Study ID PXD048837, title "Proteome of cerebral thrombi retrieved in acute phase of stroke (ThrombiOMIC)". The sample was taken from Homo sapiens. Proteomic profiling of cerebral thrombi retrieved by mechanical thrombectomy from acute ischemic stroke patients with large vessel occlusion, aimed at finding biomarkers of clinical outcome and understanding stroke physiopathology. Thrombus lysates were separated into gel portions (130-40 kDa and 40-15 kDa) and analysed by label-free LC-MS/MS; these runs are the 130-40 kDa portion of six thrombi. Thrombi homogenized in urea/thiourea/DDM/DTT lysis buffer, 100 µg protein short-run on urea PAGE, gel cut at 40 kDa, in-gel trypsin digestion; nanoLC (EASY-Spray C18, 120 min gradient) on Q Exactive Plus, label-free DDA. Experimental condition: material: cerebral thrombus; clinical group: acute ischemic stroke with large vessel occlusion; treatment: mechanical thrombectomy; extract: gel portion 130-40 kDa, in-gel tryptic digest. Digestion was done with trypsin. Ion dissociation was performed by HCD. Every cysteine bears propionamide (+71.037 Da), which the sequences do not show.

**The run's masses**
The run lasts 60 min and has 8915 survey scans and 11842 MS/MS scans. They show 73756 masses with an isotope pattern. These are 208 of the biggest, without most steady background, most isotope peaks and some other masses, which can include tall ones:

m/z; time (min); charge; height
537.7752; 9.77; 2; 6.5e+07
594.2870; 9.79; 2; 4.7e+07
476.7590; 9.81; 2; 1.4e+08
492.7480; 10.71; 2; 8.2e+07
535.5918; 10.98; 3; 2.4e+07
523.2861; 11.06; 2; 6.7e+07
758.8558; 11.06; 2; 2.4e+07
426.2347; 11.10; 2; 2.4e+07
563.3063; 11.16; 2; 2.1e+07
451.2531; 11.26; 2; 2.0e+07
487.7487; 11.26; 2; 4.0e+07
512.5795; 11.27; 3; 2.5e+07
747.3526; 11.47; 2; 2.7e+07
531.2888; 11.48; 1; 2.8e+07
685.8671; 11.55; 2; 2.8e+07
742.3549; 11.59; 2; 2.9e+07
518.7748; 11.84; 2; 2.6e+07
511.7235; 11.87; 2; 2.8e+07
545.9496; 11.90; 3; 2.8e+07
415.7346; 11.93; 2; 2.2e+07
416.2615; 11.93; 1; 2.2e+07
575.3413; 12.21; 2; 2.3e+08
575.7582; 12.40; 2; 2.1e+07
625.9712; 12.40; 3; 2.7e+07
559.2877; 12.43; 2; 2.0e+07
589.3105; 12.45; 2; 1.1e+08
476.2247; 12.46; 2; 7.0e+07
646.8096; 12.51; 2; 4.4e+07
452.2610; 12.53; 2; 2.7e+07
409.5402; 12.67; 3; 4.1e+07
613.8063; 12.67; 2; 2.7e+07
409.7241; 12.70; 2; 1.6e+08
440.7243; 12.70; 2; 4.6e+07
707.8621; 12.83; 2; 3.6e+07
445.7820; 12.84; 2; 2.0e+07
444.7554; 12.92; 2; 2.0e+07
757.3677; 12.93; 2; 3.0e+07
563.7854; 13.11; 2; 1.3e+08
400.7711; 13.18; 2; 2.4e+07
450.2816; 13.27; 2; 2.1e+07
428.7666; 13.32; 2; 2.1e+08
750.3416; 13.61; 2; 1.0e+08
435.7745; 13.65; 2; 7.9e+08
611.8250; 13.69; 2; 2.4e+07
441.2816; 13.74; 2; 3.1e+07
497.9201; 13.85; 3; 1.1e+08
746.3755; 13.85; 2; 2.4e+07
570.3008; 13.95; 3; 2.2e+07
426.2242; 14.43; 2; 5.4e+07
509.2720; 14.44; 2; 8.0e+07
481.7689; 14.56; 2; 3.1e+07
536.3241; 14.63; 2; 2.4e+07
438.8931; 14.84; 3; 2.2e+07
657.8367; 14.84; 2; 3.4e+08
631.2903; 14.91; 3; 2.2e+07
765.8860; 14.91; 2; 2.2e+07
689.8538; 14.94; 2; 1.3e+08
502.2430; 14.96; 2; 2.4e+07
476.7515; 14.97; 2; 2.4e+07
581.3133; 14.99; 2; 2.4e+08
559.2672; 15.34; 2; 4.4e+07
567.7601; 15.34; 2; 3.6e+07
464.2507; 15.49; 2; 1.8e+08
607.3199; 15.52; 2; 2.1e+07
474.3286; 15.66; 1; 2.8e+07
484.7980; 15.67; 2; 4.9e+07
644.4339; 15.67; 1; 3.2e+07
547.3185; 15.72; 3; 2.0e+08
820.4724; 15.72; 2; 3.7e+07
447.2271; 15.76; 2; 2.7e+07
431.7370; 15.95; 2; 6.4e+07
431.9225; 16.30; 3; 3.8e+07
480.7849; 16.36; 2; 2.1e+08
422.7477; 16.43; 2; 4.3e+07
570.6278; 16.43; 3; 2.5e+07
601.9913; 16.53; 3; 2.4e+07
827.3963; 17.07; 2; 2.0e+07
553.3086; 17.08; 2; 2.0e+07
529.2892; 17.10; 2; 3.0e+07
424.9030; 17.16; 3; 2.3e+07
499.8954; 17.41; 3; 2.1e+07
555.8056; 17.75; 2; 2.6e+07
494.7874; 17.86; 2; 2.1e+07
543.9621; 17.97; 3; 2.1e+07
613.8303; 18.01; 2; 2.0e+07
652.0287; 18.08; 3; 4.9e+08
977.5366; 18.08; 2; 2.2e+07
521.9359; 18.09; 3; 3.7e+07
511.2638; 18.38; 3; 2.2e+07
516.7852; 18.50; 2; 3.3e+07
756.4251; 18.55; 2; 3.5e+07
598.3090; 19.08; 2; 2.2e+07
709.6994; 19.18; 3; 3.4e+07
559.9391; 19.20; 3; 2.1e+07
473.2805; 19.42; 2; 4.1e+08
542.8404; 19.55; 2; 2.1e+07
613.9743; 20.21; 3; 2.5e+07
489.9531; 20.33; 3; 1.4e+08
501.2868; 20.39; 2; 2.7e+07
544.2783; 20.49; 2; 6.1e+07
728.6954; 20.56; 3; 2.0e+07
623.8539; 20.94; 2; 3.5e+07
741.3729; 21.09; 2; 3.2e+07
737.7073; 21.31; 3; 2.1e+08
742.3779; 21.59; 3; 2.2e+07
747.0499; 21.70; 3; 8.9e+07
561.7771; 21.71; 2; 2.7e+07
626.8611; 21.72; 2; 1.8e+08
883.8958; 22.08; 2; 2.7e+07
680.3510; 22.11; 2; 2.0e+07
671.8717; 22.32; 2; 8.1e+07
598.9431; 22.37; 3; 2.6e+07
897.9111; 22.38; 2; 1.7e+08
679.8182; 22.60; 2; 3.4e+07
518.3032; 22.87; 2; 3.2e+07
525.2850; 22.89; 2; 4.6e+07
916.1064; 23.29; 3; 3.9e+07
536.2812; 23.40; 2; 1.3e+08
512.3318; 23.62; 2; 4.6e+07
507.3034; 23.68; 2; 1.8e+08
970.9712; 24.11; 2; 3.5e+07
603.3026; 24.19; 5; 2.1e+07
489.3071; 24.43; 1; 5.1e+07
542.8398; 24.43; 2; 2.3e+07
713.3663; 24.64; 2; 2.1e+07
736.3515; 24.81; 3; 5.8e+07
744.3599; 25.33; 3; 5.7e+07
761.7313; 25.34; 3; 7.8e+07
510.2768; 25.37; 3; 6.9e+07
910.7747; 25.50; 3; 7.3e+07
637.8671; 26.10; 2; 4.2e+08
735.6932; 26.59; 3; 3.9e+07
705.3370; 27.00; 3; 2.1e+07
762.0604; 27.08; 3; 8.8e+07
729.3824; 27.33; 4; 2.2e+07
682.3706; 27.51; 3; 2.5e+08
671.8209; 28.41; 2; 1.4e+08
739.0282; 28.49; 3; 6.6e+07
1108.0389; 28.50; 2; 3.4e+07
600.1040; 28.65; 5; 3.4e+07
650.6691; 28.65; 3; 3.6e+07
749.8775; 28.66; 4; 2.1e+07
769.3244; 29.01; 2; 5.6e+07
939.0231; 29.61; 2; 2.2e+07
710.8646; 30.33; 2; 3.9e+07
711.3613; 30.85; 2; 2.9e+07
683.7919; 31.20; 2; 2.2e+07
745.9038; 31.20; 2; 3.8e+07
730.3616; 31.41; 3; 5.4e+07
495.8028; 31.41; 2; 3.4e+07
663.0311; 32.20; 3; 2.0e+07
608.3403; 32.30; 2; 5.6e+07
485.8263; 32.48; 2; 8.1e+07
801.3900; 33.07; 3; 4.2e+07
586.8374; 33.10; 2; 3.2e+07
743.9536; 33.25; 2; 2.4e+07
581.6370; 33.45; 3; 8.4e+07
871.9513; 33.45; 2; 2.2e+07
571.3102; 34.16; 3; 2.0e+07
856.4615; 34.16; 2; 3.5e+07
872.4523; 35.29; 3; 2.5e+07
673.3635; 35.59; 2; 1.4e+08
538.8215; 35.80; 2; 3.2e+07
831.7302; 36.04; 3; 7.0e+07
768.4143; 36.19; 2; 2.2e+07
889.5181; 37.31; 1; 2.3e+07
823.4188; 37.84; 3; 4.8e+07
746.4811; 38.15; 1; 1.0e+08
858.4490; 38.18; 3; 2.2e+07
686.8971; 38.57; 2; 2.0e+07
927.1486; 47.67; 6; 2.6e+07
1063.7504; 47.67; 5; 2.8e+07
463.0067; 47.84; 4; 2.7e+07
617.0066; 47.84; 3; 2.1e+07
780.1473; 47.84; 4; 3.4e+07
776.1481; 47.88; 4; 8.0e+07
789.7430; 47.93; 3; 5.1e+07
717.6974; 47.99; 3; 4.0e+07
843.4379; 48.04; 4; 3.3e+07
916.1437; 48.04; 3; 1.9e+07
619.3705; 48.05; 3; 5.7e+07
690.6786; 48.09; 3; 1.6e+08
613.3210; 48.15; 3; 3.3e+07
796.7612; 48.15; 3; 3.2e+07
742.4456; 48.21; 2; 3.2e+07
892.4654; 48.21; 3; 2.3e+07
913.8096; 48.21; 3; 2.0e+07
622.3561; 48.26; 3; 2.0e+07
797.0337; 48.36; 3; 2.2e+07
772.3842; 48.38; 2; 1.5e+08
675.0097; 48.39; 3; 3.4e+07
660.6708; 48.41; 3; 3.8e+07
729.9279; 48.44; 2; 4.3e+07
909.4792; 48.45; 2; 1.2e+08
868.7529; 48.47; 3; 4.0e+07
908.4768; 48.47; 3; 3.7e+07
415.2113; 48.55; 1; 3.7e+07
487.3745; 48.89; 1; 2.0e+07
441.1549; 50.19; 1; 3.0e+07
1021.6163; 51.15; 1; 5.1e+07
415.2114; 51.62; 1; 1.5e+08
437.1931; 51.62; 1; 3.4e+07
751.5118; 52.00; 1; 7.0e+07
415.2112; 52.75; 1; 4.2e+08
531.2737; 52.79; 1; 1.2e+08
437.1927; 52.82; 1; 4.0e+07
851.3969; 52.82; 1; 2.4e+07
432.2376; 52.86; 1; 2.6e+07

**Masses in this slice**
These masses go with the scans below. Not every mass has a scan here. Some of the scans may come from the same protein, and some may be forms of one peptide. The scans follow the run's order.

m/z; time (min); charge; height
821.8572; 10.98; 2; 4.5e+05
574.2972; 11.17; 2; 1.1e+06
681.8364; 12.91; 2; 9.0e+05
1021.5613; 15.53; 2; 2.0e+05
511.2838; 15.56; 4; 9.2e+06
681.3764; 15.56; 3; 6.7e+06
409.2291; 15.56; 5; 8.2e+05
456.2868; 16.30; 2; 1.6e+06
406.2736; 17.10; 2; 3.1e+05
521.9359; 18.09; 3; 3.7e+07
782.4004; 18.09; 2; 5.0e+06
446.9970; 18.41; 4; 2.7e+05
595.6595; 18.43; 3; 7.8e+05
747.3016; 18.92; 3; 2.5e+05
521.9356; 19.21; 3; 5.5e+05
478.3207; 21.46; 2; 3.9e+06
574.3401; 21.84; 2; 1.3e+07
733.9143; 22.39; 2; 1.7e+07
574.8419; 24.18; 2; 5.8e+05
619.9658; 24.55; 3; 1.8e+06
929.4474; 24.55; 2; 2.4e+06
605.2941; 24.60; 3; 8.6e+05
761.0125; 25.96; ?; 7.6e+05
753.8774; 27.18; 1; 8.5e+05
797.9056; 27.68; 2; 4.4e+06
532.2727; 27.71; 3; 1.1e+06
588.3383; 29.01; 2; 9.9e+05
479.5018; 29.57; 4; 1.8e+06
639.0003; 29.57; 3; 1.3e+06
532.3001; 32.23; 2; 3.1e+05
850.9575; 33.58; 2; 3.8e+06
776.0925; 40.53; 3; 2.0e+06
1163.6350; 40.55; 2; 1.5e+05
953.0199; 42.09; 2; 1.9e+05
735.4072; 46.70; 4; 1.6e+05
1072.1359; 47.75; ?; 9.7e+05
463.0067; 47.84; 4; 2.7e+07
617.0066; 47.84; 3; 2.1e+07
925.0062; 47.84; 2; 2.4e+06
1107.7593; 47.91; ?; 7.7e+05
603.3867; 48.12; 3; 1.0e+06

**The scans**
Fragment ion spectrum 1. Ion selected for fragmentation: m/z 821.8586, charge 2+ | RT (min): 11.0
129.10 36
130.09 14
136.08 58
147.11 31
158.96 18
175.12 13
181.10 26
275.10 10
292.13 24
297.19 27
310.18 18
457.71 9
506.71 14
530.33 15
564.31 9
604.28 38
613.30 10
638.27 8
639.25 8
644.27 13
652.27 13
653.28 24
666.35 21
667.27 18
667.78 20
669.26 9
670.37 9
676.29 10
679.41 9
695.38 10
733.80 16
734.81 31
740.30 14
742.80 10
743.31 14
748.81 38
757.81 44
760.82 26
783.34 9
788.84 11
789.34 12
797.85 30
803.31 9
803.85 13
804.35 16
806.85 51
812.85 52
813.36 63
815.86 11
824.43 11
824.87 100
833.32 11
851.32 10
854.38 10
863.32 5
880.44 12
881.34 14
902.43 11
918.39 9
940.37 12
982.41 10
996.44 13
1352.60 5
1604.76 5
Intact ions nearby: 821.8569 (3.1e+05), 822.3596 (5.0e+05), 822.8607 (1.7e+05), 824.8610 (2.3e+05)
Fragment annotation:
ion	m/z
y1-H2O	129.10
y1-NH3	130.09
imm(Y)	136.08
y1	147.11
b2-NH3	275.10
b2	292.13
internal PAK	297.19
y2	310.18
b9++	506.71
y5-H2O	613.30
b12++	667.27
y12-NH3++	667.78
y12++	676.29
b13-NH3++	740.30
b13++	748.81
parent-H2O++	812.85
parent-NH3++	813.36
y7-H2O	863.32
y7	881.34
Peptide: YQSSPAKPDSSFYK plus a calcium ion in place of two protons (+37.947 Da), site not determined
Confidence in the match: about even

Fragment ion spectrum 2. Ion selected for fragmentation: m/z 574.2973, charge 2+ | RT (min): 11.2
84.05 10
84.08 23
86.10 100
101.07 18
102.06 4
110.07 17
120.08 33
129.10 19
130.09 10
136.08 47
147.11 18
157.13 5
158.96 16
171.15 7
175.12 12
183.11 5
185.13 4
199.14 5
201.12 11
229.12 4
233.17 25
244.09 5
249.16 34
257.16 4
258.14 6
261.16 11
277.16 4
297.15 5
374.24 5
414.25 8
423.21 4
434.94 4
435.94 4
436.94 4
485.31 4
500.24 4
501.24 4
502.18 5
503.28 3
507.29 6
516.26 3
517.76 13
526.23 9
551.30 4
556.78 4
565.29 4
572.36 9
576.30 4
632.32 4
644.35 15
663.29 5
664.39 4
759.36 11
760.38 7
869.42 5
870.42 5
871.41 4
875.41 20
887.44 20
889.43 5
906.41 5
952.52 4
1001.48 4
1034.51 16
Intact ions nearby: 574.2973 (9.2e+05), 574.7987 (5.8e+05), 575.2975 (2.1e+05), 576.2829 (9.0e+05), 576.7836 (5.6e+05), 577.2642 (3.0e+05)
Fragment annotation:
ion	m/z
imm(Q-NH3)	84.05
imm(K-NH3)	84.08
imm(L/I)	86.10
imm(Q)	101.07
imm(H)	110.07
imm(F)	120.08
y1-H2O	129.10
y1-NH3	130.09
y1	147.11
a2	233.17
y2-H2O	257.16
y2-NH3	258.14
b2	261.16
y4	485.31
y8++	517.76
b4	526.23
parent-H2O++	565.29
b5	663.29
y7-H2O	869.42
y7-NH3	870.42
y7	887.44
b8	1001.48
y8	1034.51
Peptide: IFQDHPLQK + a sodium ion in place of a proton (+21.982 Da) (site open)
Confidence in the match: highly likely

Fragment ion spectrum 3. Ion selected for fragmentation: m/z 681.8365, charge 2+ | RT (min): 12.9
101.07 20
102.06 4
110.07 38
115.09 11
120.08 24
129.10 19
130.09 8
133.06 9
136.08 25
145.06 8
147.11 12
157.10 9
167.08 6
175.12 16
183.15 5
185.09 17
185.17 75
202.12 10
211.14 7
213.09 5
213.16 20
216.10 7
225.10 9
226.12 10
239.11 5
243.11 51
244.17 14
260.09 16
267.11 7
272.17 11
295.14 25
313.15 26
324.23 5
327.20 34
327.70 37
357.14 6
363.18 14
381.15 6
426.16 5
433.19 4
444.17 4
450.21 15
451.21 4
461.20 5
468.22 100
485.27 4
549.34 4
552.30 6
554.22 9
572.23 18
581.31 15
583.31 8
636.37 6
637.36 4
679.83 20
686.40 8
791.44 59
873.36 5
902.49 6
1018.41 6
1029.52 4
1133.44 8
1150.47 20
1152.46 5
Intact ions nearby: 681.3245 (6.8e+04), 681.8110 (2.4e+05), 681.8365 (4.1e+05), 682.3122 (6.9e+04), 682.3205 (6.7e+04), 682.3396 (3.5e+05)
Fragment annotation:
ion	m/z
imm(Q)	101.07
imm(H)	110.07
b2	145.06
y2-H2O	225.10
y2	243.11
b3	260.09
internal PSQ-H2O	295.14
internal PSQ	313.15
internal PLL	324.23
b4	357.14
internal PQH	363.18
b5-H2O	426.16
b5	444.17
y4-H2O	450.21
y4	468.22
internal PLLPQ	549.34
y10++	552.30
b6-H2O	554.22
b6	572.23
y5	581.31
internal PSQPLL	636.37
internal PLLPQH	686.40
y7	791.44
y8-NH3	902.49
Peptide: SGDPSQPLLPQHS
Confidence in the match: almost certain

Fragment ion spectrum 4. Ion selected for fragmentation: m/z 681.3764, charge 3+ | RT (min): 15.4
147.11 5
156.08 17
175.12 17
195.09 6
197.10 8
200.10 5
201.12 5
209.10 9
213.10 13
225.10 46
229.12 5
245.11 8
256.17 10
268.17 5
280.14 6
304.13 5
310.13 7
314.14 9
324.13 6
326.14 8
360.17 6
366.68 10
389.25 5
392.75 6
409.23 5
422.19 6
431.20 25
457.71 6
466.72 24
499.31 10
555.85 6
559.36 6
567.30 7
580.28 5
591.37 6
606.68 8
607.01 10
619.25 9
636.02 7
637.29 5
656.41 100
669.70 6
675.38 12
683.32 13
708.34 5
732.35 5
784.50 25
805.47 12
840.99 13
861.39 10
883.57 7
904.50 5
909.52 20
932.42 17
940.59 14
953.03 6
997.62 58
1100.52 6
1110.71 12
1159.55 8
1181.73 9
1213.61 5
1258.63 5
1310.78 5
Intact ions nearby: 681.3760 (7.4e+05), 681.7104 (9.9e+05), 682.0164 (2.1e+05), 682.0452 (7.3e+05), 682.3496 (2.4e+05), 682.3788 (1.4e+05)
Fragment annotation:
ion	m/z
y1	175.12
a2	197.10
internal HA	209.10
b2	225.10
internal PAV	268.17
b6++	310.13
b7++	366.68
y3	389.25
y7++	392.75
b8-H2O++	422.19
b8++	431.20
b9-H2O++	457.71
b9++	466.72
y10++	499.31
y11++	555.85
y5	559.36
b12++	580.28
y12++	591.37
y18+++	606.68
y18+++ 13C	607.01
b6	619.25
y6	656.41
parent-H2O+++	675.38
b7	732.35
y7	784.50
y16++	805.47
y17++	840.99
b8	861.39
y8	883.57
y18++	909.52
b9	932.42
y9	940.59
y19++	953.03
y10	997.62
y11	1110.71
b12	1159.55
y12	1181.73
y13	1310.78
Peptide: HSHAGELEALGGVKPAVLTR
Confidence in the match: almost certain

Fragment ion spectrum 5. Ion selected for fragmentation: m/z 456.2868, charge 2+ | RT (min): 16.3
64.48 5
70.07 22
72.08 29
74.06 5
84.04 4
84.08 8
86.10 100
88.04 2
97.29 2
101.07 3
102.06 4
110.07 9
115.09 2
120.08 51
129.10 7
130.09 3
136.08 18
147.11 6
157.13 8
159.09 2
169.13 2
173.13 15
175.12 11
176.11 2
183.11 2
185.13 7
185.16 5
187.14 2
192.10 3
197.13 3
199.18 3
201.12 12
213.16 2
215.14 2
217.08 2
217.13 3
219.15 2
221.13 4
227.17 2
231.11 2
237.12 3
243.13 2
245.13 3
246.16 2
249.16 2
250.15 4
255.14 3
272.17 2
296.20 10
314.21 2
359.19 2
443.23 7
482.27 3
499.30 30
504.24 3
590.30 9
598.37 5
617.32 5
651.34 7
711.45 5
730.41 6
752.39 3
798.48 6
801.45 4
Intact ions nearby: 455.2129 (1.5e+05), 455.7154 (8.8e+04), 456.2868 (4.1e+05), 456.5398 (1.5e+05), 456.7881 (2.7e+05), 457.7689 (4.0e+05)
Fragment annotation:
ion	m/z
imm(P)	70.07
imm(V)	72.08
imm(Q-NH3)	84.04
imm(L/I)	86.10
imm(Q)	101.07
internal VP-CO	169.13
a2	173.13
y1	175.12
b2-H2O	183.11
internal LV-CO	185.16
internal VP	197.13
b2	201.12
internal LV	213.16
y4++	250.15
b3-H2O	296.20
b3	314.21
y4-NH3	482.27
y4	499.30
y5	598.37
y6	711.45
y7	798.48
Peptide: LSLVPVQR
Confidence in the match: almost certain

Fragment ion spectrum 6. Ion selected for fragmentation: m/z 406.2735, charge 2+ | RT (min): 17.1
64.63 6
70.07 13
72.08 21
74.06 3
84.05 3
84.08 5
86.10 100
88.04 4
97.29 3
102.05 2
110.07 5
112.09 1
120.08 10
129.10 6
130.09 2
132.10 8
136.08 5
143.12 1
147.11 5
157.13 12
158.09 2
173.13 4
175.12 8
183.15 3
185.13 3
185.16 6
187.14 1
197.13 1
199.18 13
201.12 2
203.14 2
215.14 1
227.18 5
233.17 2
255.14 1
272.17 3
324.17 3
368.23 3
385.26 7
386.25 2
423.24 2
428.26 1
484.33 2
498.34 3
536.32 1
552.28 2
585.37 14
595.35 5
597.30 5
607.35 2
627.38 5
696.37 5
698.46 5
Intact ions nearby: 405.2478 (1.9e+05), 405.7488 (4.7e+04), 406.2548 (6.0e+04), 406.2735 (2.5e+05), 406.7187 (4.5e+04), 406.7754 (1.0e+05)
Fragment annotation:
ion	m/z
imm(P)	70.07
imm(V)	72.08
imm(T)	74.06
imm(L/I)	86.10
imm(R-NH3)	112.09
y1-NH3	158.09
internal TV-CO	173.13
y1	175.12
internal LT-CO	187.14
internal VP	197.13
a2	199.18
internal TV	201.12
internal LT	215.14
b2	227.18
y3-NH3	368.23
y3	385.26
y4	484.33
y5	585.37
y6	698.46
Peptide: ILTVPLR
Confidence in the match: highly likely

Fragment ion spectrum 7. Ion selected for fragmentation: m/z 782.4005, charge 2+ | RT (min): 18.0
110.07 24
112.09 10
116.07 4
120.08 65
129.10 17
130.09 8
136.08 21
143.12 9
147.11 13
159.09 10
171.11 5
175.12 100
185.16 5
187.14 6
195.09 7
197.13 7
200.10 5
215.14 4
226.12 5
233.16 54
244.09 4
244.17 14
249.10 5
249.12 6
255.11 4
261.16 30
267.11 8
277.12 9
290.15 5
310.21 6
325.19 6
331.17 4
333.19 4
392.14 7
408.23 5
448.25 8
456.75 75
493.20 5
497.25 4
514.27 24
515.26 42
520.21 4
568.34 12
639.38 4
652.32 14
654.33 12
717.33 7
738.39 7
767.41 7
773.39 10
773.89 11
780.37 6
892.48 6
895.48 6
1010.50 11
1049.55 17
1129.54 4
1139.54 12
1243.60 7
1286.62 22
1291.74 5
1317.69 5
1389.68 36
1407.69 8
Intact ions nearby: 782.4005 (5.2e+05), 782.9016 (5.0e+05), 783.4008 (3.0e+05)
Fragment annotation:
ion	m/z
imm(R-NH3)	112.09
imm(F)	120.08
y1	175.12
internal PQ	226.12
a2	233.16
internal DQ	244.09
internal FE-CO	249.12
b2	261.16
internal FE	277.12
y2	290.15
internal FED	392.14
b3	408.23
y7++	456.75
y4-H2O	497.25
y8++	514.27
y4	515.26
internal FEDQ	520.21
y10++	652.32
y5-NH3	654.33
y6-NH3	767.41
parent-H2O++	773.39
parent-NH3++	773.89
y7-NH3	895.48
y8-NH3	1010.50
b8	1049.55
y9-NH3	1139.54
y10-NH3	1286.62
b11	1389.68
Peptide: FIFEDQIRPQDR
Confidence in the match: almost certain

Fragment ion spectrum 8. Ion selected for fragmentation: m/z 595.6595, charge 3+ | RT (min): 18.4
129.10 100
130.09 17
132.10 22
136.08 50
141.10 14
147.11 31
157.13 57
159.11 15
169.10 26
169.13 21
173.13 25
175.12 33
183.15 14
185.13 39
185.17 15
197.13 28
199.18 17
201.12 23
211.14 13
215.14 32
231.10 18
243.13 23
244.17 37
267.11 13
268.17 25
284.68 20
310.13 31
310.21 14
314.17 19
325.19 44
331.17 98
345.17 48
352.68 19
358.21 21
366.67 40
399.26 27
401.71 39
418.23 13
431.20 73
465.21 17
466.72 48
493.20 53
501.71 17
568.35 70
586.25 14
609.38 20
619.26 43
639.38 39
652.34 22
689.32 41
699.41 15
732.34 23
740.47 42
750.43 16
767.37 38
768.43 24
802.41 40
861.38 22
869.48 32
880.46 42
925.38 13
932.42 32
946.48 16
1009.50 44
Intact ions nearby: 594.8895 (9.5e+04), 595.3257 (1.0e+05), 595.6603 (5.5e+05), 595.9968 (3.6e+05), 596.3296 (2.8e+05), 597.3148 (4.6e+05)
Against scan 4, this peptide measures about 257.15 Da lighter. The peaks in common include that scan's b6, b6++, b7, b7++, b8, b8++, b9 and b9++. Shifted by that mass: that scan's y3 to 132.10 (y1 here), y6 to 399.26 (y4 here), y10 to 740.47 (y8 here).
Fragment annotation:
ion	m/z
y1	132.10
internal PAV	268.17
b6++	310.13
internal LEA	314.17
b7++	366.67
y4	399.26
b8++	431.20
b9++	466.72
b6	619.26
y13-H2O++	639.38
b7	732.34
y8	740.47
b8	861.38
b9	932.42
Peptide: HSHAGELEALGGVKPAVL
Confidence in the match: highly likely

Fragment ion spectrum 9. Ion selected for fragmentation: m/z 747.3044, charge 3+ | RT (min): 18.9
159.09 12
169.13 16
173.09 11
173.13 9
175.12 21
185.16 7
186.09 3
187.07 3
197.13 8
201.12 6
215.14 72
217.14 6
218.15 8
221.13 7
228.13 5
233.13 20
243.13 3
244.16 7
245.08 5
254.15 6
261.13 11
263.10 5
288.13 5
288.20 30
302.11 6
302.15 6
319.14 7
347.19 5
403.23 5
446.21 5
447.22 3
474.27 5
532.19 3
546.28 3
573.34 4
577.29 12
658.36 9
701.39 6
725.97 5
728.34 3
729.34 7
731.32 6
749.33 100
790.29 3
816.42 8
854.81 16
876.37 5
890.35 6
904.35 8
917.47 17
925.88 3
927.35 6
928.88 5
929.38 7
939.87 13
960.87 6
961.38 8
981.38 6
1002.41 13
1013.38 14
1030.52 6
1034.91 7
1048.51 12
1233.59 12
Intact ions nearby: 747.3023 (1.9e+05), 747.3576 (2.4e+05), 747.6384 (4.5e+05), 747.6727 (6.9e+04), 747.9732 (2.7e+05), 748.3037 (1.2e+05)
Fragment annotation:
ion	m/z
b2	173.09
y2-H2O	197.13
y2	215.14
b3-H2O	302.15
parent-CH4SO+++	725.97
b14++	854.81
b15++	904.35
y16-CH4SO++	928.88
y16-CH4SO++ 13C	929.38
b16++	939.87
y16++	960.87
y8	961.38
b17++	1013.38
Peptide: ATFDEEEGRDEYDEVAM[Oxidation]PV, carrying a sodium ion in place of a proton (+21.982 Da) at an undetermined site
Confidence in the match: about even

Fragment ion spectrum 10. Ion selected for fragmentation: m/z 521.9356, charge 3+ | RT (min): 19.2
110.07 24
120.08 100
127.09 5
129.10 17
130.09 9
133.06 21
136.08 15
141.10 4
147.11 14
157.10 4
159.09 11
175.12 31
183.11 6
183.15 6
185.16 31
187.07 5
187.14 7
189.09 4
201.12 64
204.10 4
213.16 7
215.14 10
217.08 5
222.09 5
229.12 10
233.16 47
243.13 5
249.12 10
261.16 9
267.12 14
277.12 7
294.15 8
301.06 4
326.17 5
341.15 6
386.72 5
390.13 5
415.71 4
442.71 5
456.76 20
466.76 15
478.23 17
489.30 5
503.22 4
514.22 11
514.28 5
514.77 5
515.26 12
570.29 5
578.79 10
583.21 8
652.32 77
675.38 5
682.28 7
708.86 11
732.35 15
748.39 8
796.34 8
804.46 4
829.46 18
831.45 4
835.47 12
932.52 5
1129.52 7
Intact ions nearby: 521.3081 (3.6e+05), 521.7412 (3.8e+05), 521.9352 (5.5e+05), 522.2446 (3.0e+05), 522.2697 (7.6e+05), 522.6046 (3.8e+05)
The same neutral mass as scan 7, in a different charge state. The peaks in common include that scan's b2, y1, y4, y7++ and y10++.
Fragment annotation:
ion	m/z
imm(F)	120.08
y1	175.12
a2	233.16
y4-H2O++	249.12
b2	261.16
y7++	456.76
y4	515.26
y9++	578.79
y10++	652.32
y11++	708.86
Peptide: FIFEDQIRPQDR
Confidence in the match: almost certain

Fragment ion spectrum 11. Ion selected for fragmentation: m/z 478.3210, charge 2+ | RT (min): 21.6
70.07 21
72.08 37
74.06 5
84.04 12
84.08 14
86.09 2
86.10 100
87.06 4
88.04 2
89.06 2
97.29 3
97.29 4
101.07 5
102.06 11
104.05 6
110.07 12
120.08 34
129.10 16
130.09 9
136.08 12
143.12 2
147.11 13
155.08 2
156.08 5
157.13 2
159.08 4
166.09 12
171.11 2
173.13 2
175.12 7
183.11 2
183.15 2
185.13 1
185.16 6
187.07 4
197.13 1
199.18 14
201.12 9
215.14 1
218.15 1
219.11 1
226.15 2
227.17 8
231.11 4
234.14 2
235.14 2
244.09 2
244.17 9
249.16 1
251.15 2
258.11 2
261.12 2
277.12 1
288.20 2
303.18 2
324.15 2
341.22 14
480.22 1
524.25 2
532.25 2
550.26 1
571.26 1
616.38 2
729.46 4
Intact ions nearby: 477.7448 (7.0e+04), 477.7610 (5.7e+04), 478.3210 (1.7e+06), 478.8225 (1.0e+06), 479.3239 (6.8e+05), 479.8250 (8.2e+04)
Fragment annotation:
ion	m/z
imm(P)	70.07
imm(K-NH3)	84.08
imm(L/I)	86.10
imm(F)	120.08
y1-H2O	129.10
y1-NH3	130.09
y1	147.11
a2	199.18
y2-H2O	226.15
b2	227.17
y2	244.17
y3	341.22
y5	616.38
y6	729.46
Peptide: LLLFKPPK
Confidence in the match: highly likely

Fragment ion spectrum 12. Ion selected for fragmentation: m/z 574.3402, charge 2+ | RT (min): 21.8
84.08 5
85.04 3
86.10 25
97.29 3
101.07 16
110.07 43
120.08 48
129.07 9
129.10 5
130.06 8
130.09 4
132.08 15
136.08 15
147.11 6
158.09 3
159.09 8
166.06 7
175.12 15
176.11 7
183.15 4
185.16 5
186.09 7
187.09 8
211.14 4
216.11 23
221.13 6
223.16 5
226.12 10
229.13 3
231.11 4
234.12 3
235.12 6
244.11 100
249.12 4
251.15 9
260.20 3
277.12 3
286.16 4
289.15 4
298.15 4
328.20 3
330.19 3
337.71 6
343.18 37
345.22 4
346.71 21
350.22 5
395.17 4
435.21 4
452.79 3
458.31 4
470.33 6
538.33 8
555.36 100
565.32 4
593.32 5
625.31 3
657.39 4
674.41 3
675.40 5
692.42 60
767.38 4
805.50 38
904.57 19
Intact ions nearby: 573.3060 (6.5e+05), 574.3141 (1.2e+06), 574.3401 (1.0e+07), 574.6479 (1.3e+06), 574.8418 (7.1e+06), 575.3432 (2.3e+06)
Fragment annotation:
ion	m/z
imm(L/I)	86.10
imm(H)	110.07
y1-NH3	158.09
imm(W)	159.09
y1	175.12
internal PL-CO	183.15
internal PL	211.14
a2	216.11
internal IH-CO	223.16
internal HP	235.12
b2	244.11
internal IH	251.15
internal WV	286.16
y3-NH3	328.20
b3	343.18
y3	345.22
y6++	346.71
internal VIH	350.22
y8++	452.79
y4	458.31
y5-NH3	538.33
y5	555.36
a5	565.32
b5	593.32
y6	692.42
y7	805.50
y8	904.57
Peptide: GWVIHPLGLR
Confidence in the match: almost certain

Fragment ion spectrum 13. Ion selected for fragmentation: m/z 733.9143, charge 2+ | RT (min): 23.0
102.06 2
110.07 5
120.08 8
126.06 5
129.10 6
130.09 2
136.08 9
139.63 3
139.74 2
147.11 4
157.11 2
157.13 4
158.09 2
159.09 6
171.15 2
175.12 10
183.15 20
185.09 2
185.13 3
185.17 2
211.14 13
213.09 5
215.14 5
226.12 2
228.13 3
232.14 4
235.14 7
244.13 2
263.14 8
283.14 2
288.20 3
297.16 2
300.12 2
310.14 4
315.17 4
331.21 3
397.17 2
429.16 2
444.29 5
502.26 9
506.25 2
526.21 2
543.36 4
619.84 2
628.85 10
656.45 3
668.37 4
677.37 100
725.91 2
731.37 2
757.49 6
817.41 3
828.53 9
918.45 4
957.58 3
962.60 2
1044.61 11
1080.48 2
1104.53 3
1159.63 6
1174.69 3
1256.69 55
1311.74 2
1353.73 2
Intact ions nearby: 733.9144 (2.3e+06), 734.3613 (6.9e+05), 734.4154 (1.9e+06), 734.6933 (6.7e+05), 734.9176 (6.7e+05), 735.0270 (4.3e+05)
Fragment annotation:
ion	m/z
imm(E)	102.06
y1-H2O	157.11
y1-NH3	158.09
y1	175.12
a2	183.15
internal PD-CO	185.09
b2	211.14
internal PD	213.09
internal TL	215.14
y2	232.14
internal PDS	300.12
internal PPD	310.14
y3	331.21
internal PPDS	397.17
internal PDSE	429.16
y4	444.29
internal PPDSE	526.21
y5	543.36
y12-H2O++	619.84
y12++	628.85
y6	656.45
y13-H2O++	668.37
y13++	677.37
y7	757.49
y8	828.53
y9	957.58
y10	1044.61
y11	1159.63
y12	1256.69
y13	1353.73
Peptide: IPPDSEATLVLVGR
Confidence in the match: almost certain

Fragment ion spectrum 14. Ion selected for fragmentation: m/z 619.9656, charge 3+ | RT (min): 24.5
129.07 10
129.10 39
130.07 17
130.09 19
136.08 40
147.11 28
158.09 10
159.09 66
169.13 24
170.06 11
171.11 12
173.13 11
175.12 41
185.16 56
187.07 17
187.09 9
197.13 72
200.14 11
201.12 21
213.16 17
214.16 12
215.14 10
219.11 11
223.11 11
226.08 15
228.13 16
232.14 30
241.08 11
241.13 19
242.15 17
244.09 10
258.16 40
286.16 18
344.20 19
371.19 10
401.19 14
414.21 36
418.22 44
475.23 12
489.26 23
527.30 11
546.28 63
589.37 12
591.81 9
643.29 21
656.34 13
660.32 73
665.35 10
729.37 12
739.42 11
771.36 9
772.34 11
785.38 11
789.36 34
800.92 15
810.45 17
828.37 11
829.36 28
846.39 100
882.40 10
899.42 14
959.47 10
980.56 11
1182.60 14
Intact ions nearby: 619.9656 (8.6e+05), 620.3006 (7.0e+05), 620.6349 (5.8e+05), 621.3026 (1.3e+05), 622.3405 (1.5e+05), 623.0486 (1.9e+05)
Fragment annotation:
ion	m/z
internal GA	129.07
y1-NH3	158.09
imm(W)	159.09
internal LG	171.11
y1	175.12
internal GE	187.07
internal VQ-CO	200.14
internal QL-CO	214.16
internal VQ	228.13
y2	232.14
internal QL	242.15
a2	258.16
b2	286.16
internal QLE	371.19
y3-NH3	401.19
b3	414.21
y3	418.22
y4	489.26
b4	527.30
y5	546.28
y6-NH3	643.29
b5	656.34
y6	660.32
y7-H2O	771.36
y7-NH3	772.34
b6	785.38
y7	789.36
y8-H2O	828.37
y8-NH3	829.36
y8	846.39
b7-NH3	882.40
b7	899.42
y9	959.47
Peptide: WVQLEENLGENGAWGR
Confidence in the match: almost certain

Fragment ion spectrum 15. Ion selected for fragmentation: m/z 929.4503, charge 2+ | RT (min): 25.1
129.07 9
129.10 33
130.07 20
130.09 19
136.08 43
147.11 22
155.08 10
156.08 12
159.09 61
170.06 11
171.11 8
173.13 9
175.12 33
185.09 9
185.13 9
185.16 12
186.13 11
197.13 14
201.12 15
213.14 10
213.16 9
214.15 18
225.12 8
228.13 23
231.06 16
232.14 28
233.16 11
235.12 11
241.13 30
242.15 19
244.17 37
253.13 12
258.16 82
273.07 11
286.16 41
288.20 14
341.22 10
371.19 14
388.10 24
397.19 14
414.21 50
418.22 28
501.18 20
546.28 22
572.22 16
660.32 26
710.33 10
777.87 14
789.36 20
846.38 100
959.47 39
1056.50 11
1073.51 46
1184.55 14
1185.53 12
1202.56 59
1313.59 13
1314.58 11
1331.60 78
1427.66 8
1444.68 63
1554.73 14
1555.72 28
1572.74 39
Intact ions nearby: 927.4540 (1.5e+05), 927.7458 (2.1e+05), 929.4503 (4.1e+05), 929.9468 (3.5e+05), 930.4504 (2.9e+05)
Same neutral mass as scan 14, at another charge. The peaks in common include scan 14's y1, y2, y3, y5, y6, y7, y8 and y9.
Fragment annotation:
ion	m/z
internal GA	129.07
imm(W)	159.09
internal LG	171.11
y1	175.12
internal QL-CO	214.15
internal VQ	228.13
y2	232.14
internal QL	242.15
a2	258.16
b2	286.16
internal VQL	341.22
internal QLE	371.19
b3-NH3	397.19
b3	414.21
y3	418.22
y5	546.28
y6	660.32
y14-H2O++	777.87
y7	789.36
y8	846.38
y9	959.47
y10	1073.51
y11-H2O	1184.55
y11-NH3	1185.53
y11	1202.56
y12-H2O	1313.59
y12-NH3	1314.58
y12	1331.60
y13-NH3	1427.66
y13	1444.68
y14-H2O	1554.73
y14-NH3	1555.72
y14	1572.74
Peptide: WVQLEENLGENGAWGR
Confidence in the match: almost certain

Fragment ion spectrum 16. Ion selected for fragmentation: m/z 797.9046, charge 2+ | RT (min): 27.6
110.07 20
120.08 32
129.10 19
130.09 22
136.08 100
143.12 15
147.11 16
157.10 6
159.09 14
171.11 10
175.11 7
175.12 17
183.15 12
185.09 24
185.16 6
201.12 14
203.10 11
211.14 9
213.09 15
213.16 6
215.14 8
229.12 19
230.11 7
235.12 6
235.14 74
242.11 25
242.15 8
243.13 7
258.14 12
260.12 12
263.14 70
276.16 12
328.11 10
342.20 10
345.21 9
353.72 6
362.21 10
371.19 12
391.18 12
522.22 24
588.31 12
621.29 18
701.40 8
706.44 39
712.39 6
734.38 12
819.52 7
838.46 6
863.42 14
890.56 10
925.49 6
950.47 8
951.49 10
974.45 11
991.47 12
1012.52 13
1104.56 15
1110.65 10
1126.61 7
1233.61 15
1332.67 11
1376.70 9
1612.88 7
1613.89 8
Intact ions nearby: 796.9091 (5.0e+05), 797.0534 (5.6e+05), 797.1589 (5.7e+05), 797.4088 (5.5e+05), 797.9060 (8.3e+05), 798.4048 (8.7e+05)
Fragment annotation:
ion	m/z
y1-H2O	129.10
y1-NH3	130.09
imm(Y)	136.08
y1	147.11
internal LV-CO	185.16
internal VE-CO	201.12
internal LV	213.16
internal EL-CO	215.14
internal VE	229.12
a2	235.14
internal LQ	242.15
internal EL	243.13
y2-H2O	258.14
b2	263.14
y2	276.16
internal VEL	342.20
b3	362.21
internal ELQ	371.19
y3	391.18
y4	522.22
y5	621.29
y6	734.38
y7	863.42
y8-NH3	974.45
y8	991.47
y9	1104.56
y10	1233.61
y11	1332.67
Peptide: VYVELQELVMDEK
Confidence in the match: almost certain
Likely also present: DPDQTDGLGLSYLSSHIANVER, 3+, precursor 796.39. Ions: y1 175.12, b2 213.09, b3 328.11, y5 588.31, y6 701.40, y7 838.46, y9 1012.52

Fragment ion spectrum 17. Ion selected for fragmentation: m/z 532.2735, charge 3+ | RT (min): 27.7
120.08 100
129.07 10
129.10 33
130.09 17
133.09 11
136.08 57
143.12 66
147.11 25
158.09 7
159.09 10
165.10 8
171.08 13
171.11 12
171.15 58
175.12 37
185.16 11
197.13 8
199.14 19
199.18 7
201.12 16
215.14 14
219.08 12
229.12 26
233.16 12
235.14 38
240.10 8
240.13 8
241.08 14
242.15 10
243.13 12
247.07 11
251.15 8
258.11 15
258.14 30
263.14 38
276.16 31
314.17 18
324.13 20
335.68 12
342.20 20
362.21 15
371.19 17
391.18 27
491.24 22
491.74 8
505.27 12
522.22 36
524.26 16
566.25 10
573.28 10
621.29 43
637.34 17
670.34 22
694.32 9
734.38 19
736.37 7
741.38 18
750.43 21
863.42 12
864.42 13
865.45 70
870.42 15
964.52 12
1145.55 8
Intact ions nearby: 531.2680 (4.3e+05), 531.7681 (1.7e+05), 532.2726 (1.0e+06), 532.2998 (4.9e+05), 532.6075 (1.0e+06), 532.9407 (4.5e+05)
The same neutral mass as scan 16, at another charge and at about the same time. Shared peaks include that scan's b3, y1, y2, y3, y4, y5, y6 and y7.
Fragment annotation:
ion	m/z
y1-H2O	129.10
y1-NH3	130.09
imm(Y)	136.08
y1	147.11
a2	235.14
y2-H2O	258.14
b2	263.14
y2	276.16
internal VEL	342.20
b3	362.21
internal ELQ	371.19
y3	391.18
internal YVEL	505.27
y4	522.22
y5	621.29
y6	734.38
y7	863.42
y7 13C	864.42
Peptide: VYVELQELVMDEK
Confidence in the match: almost certain
Likely also present: VVDLLYWR, 2+, precursor 532.30. Ions: y1 175.12, b2 199.14, b3 314.17, y3 524.26, y4 637.34, y5 750.43, y6 865.45, y7 964.52

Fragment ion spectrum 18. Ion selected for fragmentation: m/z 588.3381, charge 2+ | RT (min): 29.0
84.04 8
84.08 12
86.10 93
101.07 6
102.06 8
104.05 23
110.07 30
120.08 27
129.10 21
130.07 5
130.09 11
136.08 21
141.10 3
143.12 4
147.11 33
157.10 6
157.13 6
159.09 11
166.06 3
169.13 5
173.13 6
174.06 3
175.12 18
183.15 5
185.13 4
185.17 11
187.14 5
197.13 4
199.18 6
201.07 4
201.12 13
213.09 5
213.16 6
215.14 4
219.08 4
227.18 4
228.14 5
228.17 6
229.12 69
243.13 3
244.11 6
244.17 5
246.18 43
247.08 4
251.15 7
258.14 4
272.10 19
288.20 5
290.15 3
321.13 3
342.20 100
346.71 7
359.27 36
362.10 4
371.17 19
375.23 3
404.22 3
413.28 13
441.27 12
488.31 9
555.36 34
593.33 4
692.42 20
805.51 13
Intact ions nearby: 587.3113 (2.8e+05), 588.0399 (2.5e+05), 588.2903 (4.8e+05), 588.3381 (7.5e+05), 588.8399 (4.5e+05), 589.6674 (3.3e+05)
Relative to scan 12, the neutral mass is about 28.00 Da heavier. Recurring here: that scan's y1, y5, y6, y6++ and y7. Shifted by that mass: that scan's b2 to 272.10, b3 to 371.17.
Fragment annotation:
ion	m/z
imm(L/I)	86.10
imm(H)	110.07
imm(W)	159.09
y1	175.12
a2	244.11
b2	272.10
y2	288.20
y6++	346.71
b3	371.17
y5	555.36
y6	692.42
y7	805.51
Peptide: [Formyl]-GWVIHPLGLR
Confidence in the match: highly likely

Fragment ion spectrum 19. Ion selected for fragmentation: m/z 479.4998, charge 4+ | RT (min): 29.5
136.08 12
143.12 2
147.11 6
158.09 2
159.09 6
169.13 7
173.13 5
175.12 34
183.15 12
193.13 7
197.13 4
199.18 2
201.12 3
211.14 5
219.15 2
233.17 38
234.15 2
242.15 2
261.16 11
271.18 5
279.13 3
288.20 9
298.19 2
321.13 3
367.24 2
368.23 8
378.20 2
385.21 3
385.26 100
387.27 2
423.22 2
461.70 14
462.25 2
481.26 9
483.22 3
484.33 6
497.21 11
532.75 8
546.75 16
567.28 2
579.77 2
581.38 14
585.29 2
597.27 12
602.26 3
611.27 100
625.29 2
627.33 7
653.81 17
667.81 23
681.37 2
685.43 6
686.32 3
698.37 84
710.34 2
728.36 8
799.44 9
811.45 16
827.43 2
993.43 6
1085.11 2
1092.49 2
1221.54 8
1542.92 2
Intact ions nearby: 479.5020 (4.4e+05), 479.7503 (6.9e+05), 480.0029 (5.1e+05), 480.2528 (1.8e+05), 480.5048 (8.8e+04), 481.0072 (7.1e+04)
Fragment annotation:
ion	m/z
y1-NH3	158.09
y1	175.12
y3++	193.13
b2	242.15
y2-NH3	271.18
y2	288.20
y3-H2O	367.24
y3-NH3	368.23
y3	385.26
y4	484.33
y5	581.38
b9	993.43
b10	1092.49
b11	1221.54
Peptide: LQEAAELEAVELPVPIR with a calcium ion in place of two protons (+37.947 Da) (unlocalised)
Confidence in the match: highly likely

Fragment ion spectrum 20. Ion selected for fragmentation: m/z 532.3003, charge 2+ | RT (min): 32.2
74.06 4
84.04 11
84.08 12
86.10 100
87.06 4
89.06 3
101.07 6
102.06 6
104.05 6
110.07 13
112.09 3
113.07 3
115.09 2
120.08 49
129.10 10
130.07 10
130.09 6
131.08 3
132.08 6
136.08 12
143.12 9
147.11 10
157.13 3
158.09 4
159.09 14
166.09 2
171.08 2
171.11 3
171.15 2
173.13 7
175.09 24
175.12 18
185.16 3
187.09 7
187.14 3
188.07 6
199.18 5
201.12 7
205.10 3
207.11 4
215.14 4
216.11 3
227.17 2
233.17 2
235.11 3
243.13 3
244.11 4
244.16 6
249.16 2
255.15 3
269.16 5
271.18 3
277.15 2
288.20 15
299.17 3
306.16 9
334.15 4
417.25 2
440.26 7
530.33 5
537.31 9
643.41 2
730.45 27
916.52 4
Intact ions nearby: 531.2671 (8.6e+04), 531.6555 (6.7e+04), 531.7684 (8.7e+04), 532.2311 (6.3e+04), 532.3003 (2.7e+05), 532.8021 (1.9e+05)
Fragment annotation:
ion	m/z
imm(E-H2O)	84.04
imm(L/I)	86.10
imm(E)	102.06
imm(R-NH3)	112.09
imm(F)	120.08
y1-NH3	158.09
imm(W)	159.09
internal SL-CO	173.13
y1	175.12
internal LL-CO	199.18
internal SL	201.12
internal LE-CO	215.14
internal LL	227.17
internal LE	243.13
y2-NH3	271.18
y2	288.20
a2	306.16
b2	334.15
y3	417.25
y4	530.33
y5	643.41
y6	730.45
y7	916.52
Peptide: FWSLLELR
Confidence in the match: almost certain

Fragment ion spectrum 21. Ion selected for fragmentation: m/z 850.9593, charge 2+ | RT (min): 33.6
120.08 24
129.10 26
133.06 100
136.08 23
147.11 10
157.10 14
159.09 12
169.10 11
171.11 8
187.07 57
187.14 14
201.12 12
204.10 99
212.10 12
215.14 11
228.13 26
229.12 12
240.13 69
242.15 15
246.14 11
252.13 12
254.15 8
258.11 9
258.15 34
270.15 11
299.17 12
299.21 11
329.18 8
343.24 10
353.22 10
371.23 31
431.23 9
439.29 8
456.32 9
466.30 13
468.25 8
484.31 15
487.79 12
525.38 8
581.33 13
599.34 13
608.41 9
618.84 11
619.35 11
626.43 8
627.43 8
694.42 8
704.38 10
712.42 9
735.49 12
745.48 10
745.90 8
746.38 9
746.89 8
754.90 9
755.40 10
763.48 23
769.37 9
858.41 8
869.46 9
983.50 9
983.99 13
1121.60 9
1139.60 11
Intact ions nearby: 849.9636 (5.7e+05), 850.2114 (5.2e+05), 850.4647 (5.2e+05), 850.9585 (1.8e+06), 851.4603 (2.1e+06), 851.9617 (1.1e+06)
Fragment annotation:
ion	m/z
internal GV-CO	129.10
y1	133.06
internal GV	157.10
internal VA	171.11
y2-NH3	187.07
internal TV	201.12
y2	204.10
internal AGV	228.13
internal LD	229.12
b3-H2O	240.13
internal LQ	242.15
internal QE	258.11
b3	258.15
internal AGVA	299.17
internal SLAG	329.18
a4	343.24
b4-H2O	353.22
b4	371.23
y5	431.23
a5	456.32
b5-H2O	466.30
b5	484.31
b6-H2O	581.33
b6	599.34
b7-H2O	694.42
b7	712.42
b11-H2O	1139.60
Peptide: GTVLLDLQETSLAGVAN
Confidence in the match: almost certain

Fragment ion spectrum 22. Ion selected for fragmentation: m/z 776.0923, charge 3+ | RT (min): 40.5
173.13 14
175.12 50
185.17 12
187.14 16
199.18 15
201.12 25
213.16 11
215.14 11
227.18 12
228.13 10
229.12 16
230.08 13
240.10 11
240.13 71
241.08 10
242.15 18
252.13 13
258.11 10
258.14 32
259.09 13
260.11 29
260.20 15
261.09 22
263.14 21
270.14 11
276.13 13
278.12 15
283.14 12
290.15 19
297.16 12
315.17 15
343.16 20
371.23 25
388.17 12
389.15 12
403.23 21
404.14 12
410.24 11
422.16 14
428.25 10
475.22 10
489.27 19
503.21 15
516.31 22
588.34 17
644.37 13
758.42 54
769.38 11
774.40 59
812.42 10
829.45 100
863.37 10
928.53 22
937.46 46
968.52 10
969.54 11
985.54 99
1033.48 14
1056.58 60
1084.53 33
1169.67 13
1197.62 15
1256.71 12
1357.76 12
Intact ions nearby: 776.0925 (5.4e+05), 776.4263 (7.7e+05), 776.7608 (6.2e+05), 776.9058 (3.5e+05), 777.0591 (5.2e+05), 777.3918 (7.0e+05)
Relative to scan 21, the neutral mass is about 625.35 Da heavier. The peaks in common include that scan's b3 and b4. Moved by the same mass: scan 21's y1 to 758.42 (y6 here), y2 to 829.45 (y7 here), y5 to 1056.58 (y10 here).
Fragment annotation:
ion	m/z
internal TV-CO	173.13
y1	175.12
internal VL-CO	185.17
internal LL-CO	199.18
internal TV	201.12
internal VL	213.16
internal LL	227.18
internal AGV	228.13
internal LD	229.12
internal QE-H2O	240.10
b3-H2O	240.13
internal LQ	242.15
internal QE	258.11
b3	258.14
y2	290.15
b4	371.23
y3	403.23
y4	516.31
y5	644.37
y6	758.42
y7-NH3	812.42
y7	829.45
y8	928.53
y9-NH3	968.52
b9	969.54
y9	985.54
y10	1056.58
y11	1169.67
y12	1256.71
y13	1357.76
Peptide: GTVLLDLQETSLAGVANQLLDR
Confidence in the match: almost certain
Likely also present: EEYVLNDIGVIFYGEVNDIK, 3+, precursor 777.06. Ions: y2 260.20, b3 422.16, y4 489.27, y5 588.34, y7 774.40, y8 937.46, b9 1033.48, y9 1084.53, y10 1197.62

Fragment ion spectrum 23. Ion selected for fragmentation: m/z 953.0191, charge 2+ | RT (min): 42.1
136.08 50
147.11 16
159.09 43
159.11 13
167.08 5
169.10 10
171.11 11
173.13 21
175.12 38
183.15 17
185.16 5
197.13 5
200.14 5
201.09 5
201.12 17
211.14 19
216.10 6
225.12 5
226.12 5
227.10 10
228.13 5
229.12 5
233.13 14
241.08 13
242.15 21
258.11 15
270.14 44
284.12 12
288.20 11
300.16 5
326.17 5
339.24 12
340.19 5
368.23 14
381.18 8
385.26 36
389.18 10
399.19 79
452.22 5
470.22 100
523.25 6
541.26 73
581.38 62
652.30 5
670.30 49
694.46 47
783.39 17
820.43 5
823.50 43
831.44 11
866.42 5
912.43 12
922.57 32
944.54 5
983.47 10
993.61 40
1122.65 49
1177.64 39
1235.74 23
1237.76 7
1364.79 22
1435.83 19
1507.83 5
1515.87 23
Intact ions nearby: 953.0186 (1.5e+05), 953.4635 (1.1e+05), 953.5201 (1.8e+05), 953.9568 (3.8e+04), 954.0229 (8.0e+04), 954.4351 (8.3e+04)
Compared with scan 19, the neutral mass is about 9.95 Da lighter. The peaks in common include scan 19's y1, y2, y3 and y5. Moved by the same mass: scan 19's b9 to 983.47.
Fragment annotation:
ion	m/z
internal AV	171.11
y1	175.12
internal LP-CO	183.15
internal PV	197.13
internal EA	201.09
internal VE-CO	201.12
internal LP	211.14
internal VE	229.12
a2	242.15
internal QE	258.11
b2	270.14
y2	288.20
internal EAV	300.16
internal ELP	340.19
y3-NH3	368.23
b3-H2O	381.18
y3	385.26
b3	399.19
b4-H2O	452.22
b4	470.22
b5-H2O	523.25
b5	541.26
y5	581.38
b6	670.30
y6	694.46
b7	783.39
y7	823.50
b8	912.43
y8	922.57
b9	983.47
y9	993.61
y10	1122.65
y11	1235.74
y13	1435.83
Peptide: [Formyl]-LQEAAELEAVELPVPIR
Confidence in the match: highly likely

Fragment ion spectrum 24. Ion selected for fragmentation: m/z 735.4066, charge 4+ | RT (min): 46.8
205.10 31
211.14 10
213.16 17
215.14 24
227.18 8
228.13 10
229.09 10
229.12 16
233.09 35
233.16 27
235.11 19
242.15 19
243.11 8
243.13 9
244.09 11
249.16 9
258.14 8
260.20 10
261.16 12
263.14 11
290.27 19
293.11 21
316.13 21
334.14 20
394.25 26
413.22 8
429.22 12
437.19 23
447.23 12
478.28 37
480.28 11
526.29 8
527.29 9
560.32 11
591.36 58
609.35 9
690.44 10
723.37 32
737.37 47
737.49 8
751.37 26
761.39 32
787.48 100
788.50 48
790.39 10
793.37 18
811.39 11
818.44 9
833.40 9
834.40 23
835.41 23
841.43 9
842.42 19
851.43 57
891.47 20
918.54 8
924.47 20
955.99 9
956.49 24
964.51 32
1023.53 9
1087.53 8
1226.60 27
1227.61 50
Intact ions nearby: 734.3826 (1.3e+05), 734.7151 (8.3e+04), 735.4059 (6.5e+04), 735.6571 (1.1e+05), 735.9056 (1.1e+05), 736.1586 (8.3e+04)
Fragment annotation:
ion	m/z
b2	211.14
internal ADF	334.14
y7++	394.25
internal ADFL	447.23
y4	478.28
y5	591.36
y6	690.44
y7	787.48
b8-H2O	793.37
b8	811.39
b17++	891.47
b9	924.47
b10	1023.53
Peptide: IPPDSEATLVLVGRADFLEQPVLGFVR
Confidence in the match: highly likely

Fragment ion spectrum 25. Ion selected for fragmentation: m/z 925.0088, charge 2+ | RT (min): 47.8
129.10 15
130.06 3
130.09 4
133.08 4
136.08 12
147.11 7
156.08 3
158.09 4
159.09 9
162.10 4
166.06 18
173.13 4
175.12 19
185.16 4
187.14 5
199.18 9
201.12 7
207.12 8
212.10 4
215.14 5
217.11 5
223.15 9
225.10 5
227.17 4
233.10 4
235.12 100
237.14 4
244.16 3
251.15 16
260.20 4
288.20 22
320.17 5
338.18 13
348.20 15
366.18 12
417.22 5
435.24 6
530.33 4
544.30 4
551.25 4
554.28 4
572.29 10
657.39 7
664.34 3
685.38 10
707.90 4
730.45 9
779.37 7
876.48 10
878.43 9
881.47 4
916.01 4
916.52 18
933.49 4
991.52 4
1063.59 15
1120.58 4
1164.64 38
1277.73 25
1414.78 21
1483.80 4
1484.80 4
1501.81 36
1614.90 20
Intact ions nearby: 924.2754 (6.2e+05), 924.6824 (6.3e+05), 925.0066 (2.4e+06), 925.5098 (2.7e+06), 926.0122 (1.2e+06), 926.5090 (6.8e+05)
Against scan 20, this peptide measures about 785.42 Da heavier. The peaks in common include that scan's y1, y2, y4, y6 and y7.
Fragment annotation:
ion	m/z
y1-NH3	158.09
imm(W)	159.09
internal LS-CO	173.13
y1	175.12
internal LT-CO	187.14
internal LL-CO	199.18
internal LS	201.12
a2	207.12
internal LT	215.14
b2-H2O	217.11
internal HL-CO	223.15
internal SH	225.10
internal LL	227.17
b2	235.12
internal HL	251.15
y2	288.20
internal HLS-H2O	320.17
internal HLS	338.18
b3	348.20
b4-H2O	417.22
b4	435.24
y4	530.33
a5	544.30
b5-H2O	554.28
b5	572.29
a6	657.39
b6	685.38
y11++	707.90
y6	730.45
y14++	876.48
parent-H2O++	916.01
y7	916.52
b8	933.49
y8	1063.59
y9	1164.64
y10	1277.73
y11	1414.78
y12-H2O	1483.80
y12-NH3	1484.80
y12	1501.81
y13	1614.90
Peptide: PHLSHLTFWSLLELR
Confidence in the match: almost certain

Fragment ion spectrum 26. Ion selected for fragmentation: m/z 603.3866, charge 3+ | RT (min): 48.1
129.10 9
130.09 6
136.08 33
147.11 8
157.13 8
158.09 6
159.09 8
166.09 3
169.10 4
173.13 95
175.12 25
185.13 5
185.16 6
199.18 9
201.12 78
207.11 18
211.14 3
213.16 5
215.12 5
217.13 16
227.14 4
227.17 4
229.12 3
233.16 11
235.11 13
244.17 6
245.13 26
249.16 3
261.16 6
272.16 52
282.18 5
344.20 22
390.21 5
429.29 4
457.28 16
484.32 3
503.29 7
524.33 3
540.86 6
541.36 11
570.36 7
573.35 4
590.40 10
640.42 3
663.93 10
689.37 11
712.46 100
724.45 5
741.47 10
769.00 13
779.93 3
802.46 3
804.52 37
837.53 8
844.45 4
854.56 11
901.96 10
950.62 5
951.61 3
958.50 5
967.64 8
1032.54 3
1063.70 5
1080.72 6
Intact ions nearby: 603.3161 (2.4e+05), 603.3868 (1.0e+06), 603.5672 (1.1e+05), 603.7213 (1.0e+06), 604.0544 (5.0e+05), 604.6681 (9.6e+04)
Fragment annotation:
ion	m/z
internal LA-CO	157.13
y1-NH3	158.09
a2	173.13
y1	175.12
internal LA	185.13
internal VL-CO	185.16
internal LI-CO	199.18
b2	201.12
internal LP	211.14
internal VL	213.16
internal PF-CO	217.13
internal LI	227.17
a3	244.17
internal PF	245.13
b3	272.16
internal ALP	282.18
internal PFV	344.20
internal LPFV	457.28
y8++	484.32
y4-NH3	524.33
y9++	540.86
y4	541.36
internal PFVLI	570.36
y10++	590.40
y5	640.42
y11++	663.93
y12++	712.46
y6-NH3	724.45
y6	741.47
y13++	769.00
y14++	804.52
y7-NH3	837.53
y7	854.56
y8-NH3	950.62
y8	967.64
y9-NH3	1063.70
y9	1080.72
Peptide: SLALPFVLILTVPLRR
Confidence in the match: almost certain

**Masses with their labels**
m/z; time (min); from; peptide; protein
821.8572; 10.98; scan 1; YQSSPAKPDSSFYK plus a calcium ion in place of two protons (+37.947 Da), site not determined (only a guess); SLC4A1, if the peptide is right
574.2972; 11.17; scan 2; IFQDHPLQK with a sodium ion in place of a proton (+21.982 Da) (unlocalised); SLC4A1
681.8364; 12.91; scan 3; SGDPSQPLLPQHS; SLC4A1
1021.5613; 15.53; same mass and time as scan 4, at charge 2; HSHAGELEALGGVKPAVLTR; SLC4A1
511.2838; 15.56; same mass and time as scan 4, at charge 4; HSHAGELEALGGVKPAVLTR; SLC4A1
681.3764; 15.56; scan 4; HSHAGELEALGGVKPAVLTR; SLC4A1
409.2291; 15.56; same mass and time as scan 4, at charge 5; HSHAGELEALGGVKPAVLTR; SLC4A1
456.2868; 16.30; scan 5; LSLVPVQR; SLC4A1
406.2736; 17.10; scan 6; ILTVPLR; SLC4A1 (or a close relative)
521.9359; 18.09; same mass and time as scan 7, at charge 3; FIFEDQIRPQDR; SLC4A1
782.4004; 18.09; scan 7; FIFEDQIRPQDR; SLC4A1
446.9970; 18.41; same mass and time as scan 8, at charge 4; HSHAGELEALGGVKPAVL; SLC4A1
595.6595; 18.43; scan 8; HSHAGELEALGGVKPAVL; SLC4A1
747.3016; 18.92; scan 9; ATFDEEEGRDEYDEVAM[Oxidation]PV plus a sodium ion in place of a proton (+21.982 Da), site not determined (only a guess); SLC4A1, if the peptide is right
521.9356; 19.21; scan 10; FIFEDQIRPQDR; SLC4A1
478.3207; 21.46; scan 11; LLLFKPPK; SLC4A1
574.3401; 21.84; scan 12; GWVIHPLGLR; SLC4A1
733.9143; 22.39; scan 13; IPPDSEATLVLVGR; SLC4A1
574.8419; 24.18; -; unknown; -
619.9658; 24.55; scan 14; WVQLEENLGENGAWGR; SLC4A1
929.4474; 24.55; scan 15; WVQLEENLGENGAWGR; SLC4A1
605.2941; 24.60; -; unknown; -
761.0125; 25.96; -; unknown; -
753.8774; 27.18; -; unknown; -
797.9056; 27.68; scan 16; VYVELQELVMDEK; SLC4A1
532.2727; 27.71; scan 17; VYVELQELVMDEK; SLC4A1
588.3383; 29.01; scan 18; [Formyl]-GWVIHPLGLR; SLC4A1
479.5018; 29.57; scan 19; LQEAAELEAVELPVPIR and a calcium ion in place of two protons (+37.947 Da), position not fixed by the fragments; SLC4A1
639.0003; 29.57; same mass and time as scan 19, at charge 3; LQEAAELEAVELPVPIR with a calcium ion in place of two protons (+37.947 Da); the site is not settled; SLC4A1
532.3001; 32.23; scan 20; FWSLLELR; SLC4A1
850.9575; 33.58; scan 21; GTVLLDLQETSLAGVAN; SLC4A1
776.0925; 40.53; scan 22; GTVLLDLQETSLAGVANQLLDR; SLC4A1
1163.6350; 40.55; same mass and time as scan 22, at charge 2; GTVLLDLQETSLAGVANQLLDR; SLC4A1
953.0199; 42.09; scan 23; [Formyl]-LQEAAELEAVELPVPIR; SLC4A1
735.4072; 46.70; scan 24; IPPDSEATLVLVGRADFLEQPVLGFVR; SLC4A1
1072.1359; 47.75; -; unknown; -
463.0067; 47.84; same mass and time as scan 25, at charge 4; PHLSHLTFWSLLELR; SLC4A1
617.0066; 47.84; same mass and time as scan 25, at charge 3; PHLSHLTFWSLLELR; SLC4A1
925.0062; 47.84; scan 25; PHLSHLTFWSLLELR; SLC4A1
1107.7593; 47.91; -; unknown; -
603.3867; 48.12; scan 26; SLALPFVLILTVPLRR; SLC4A1

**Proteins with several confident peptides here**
- Scans 2, 3, 4, 5, 6, 7, 8, 10, 11, 12, 13, 14, 15, 16, 17, 18, 19, 20, 21, 22, 23, 24, 25 and 26: 19 peptides of Band 3 anion transport protein (SLC4A1, P02730). These scans cover residues 57-69, 81-111, 117-150, 161-193, 220-263, 333-340, 543-551, 647-656, 810-817 and 856-871 of its 911 residues. 1 of the peptides could also come from a close relative. Scans 1 and 9 may belong here too.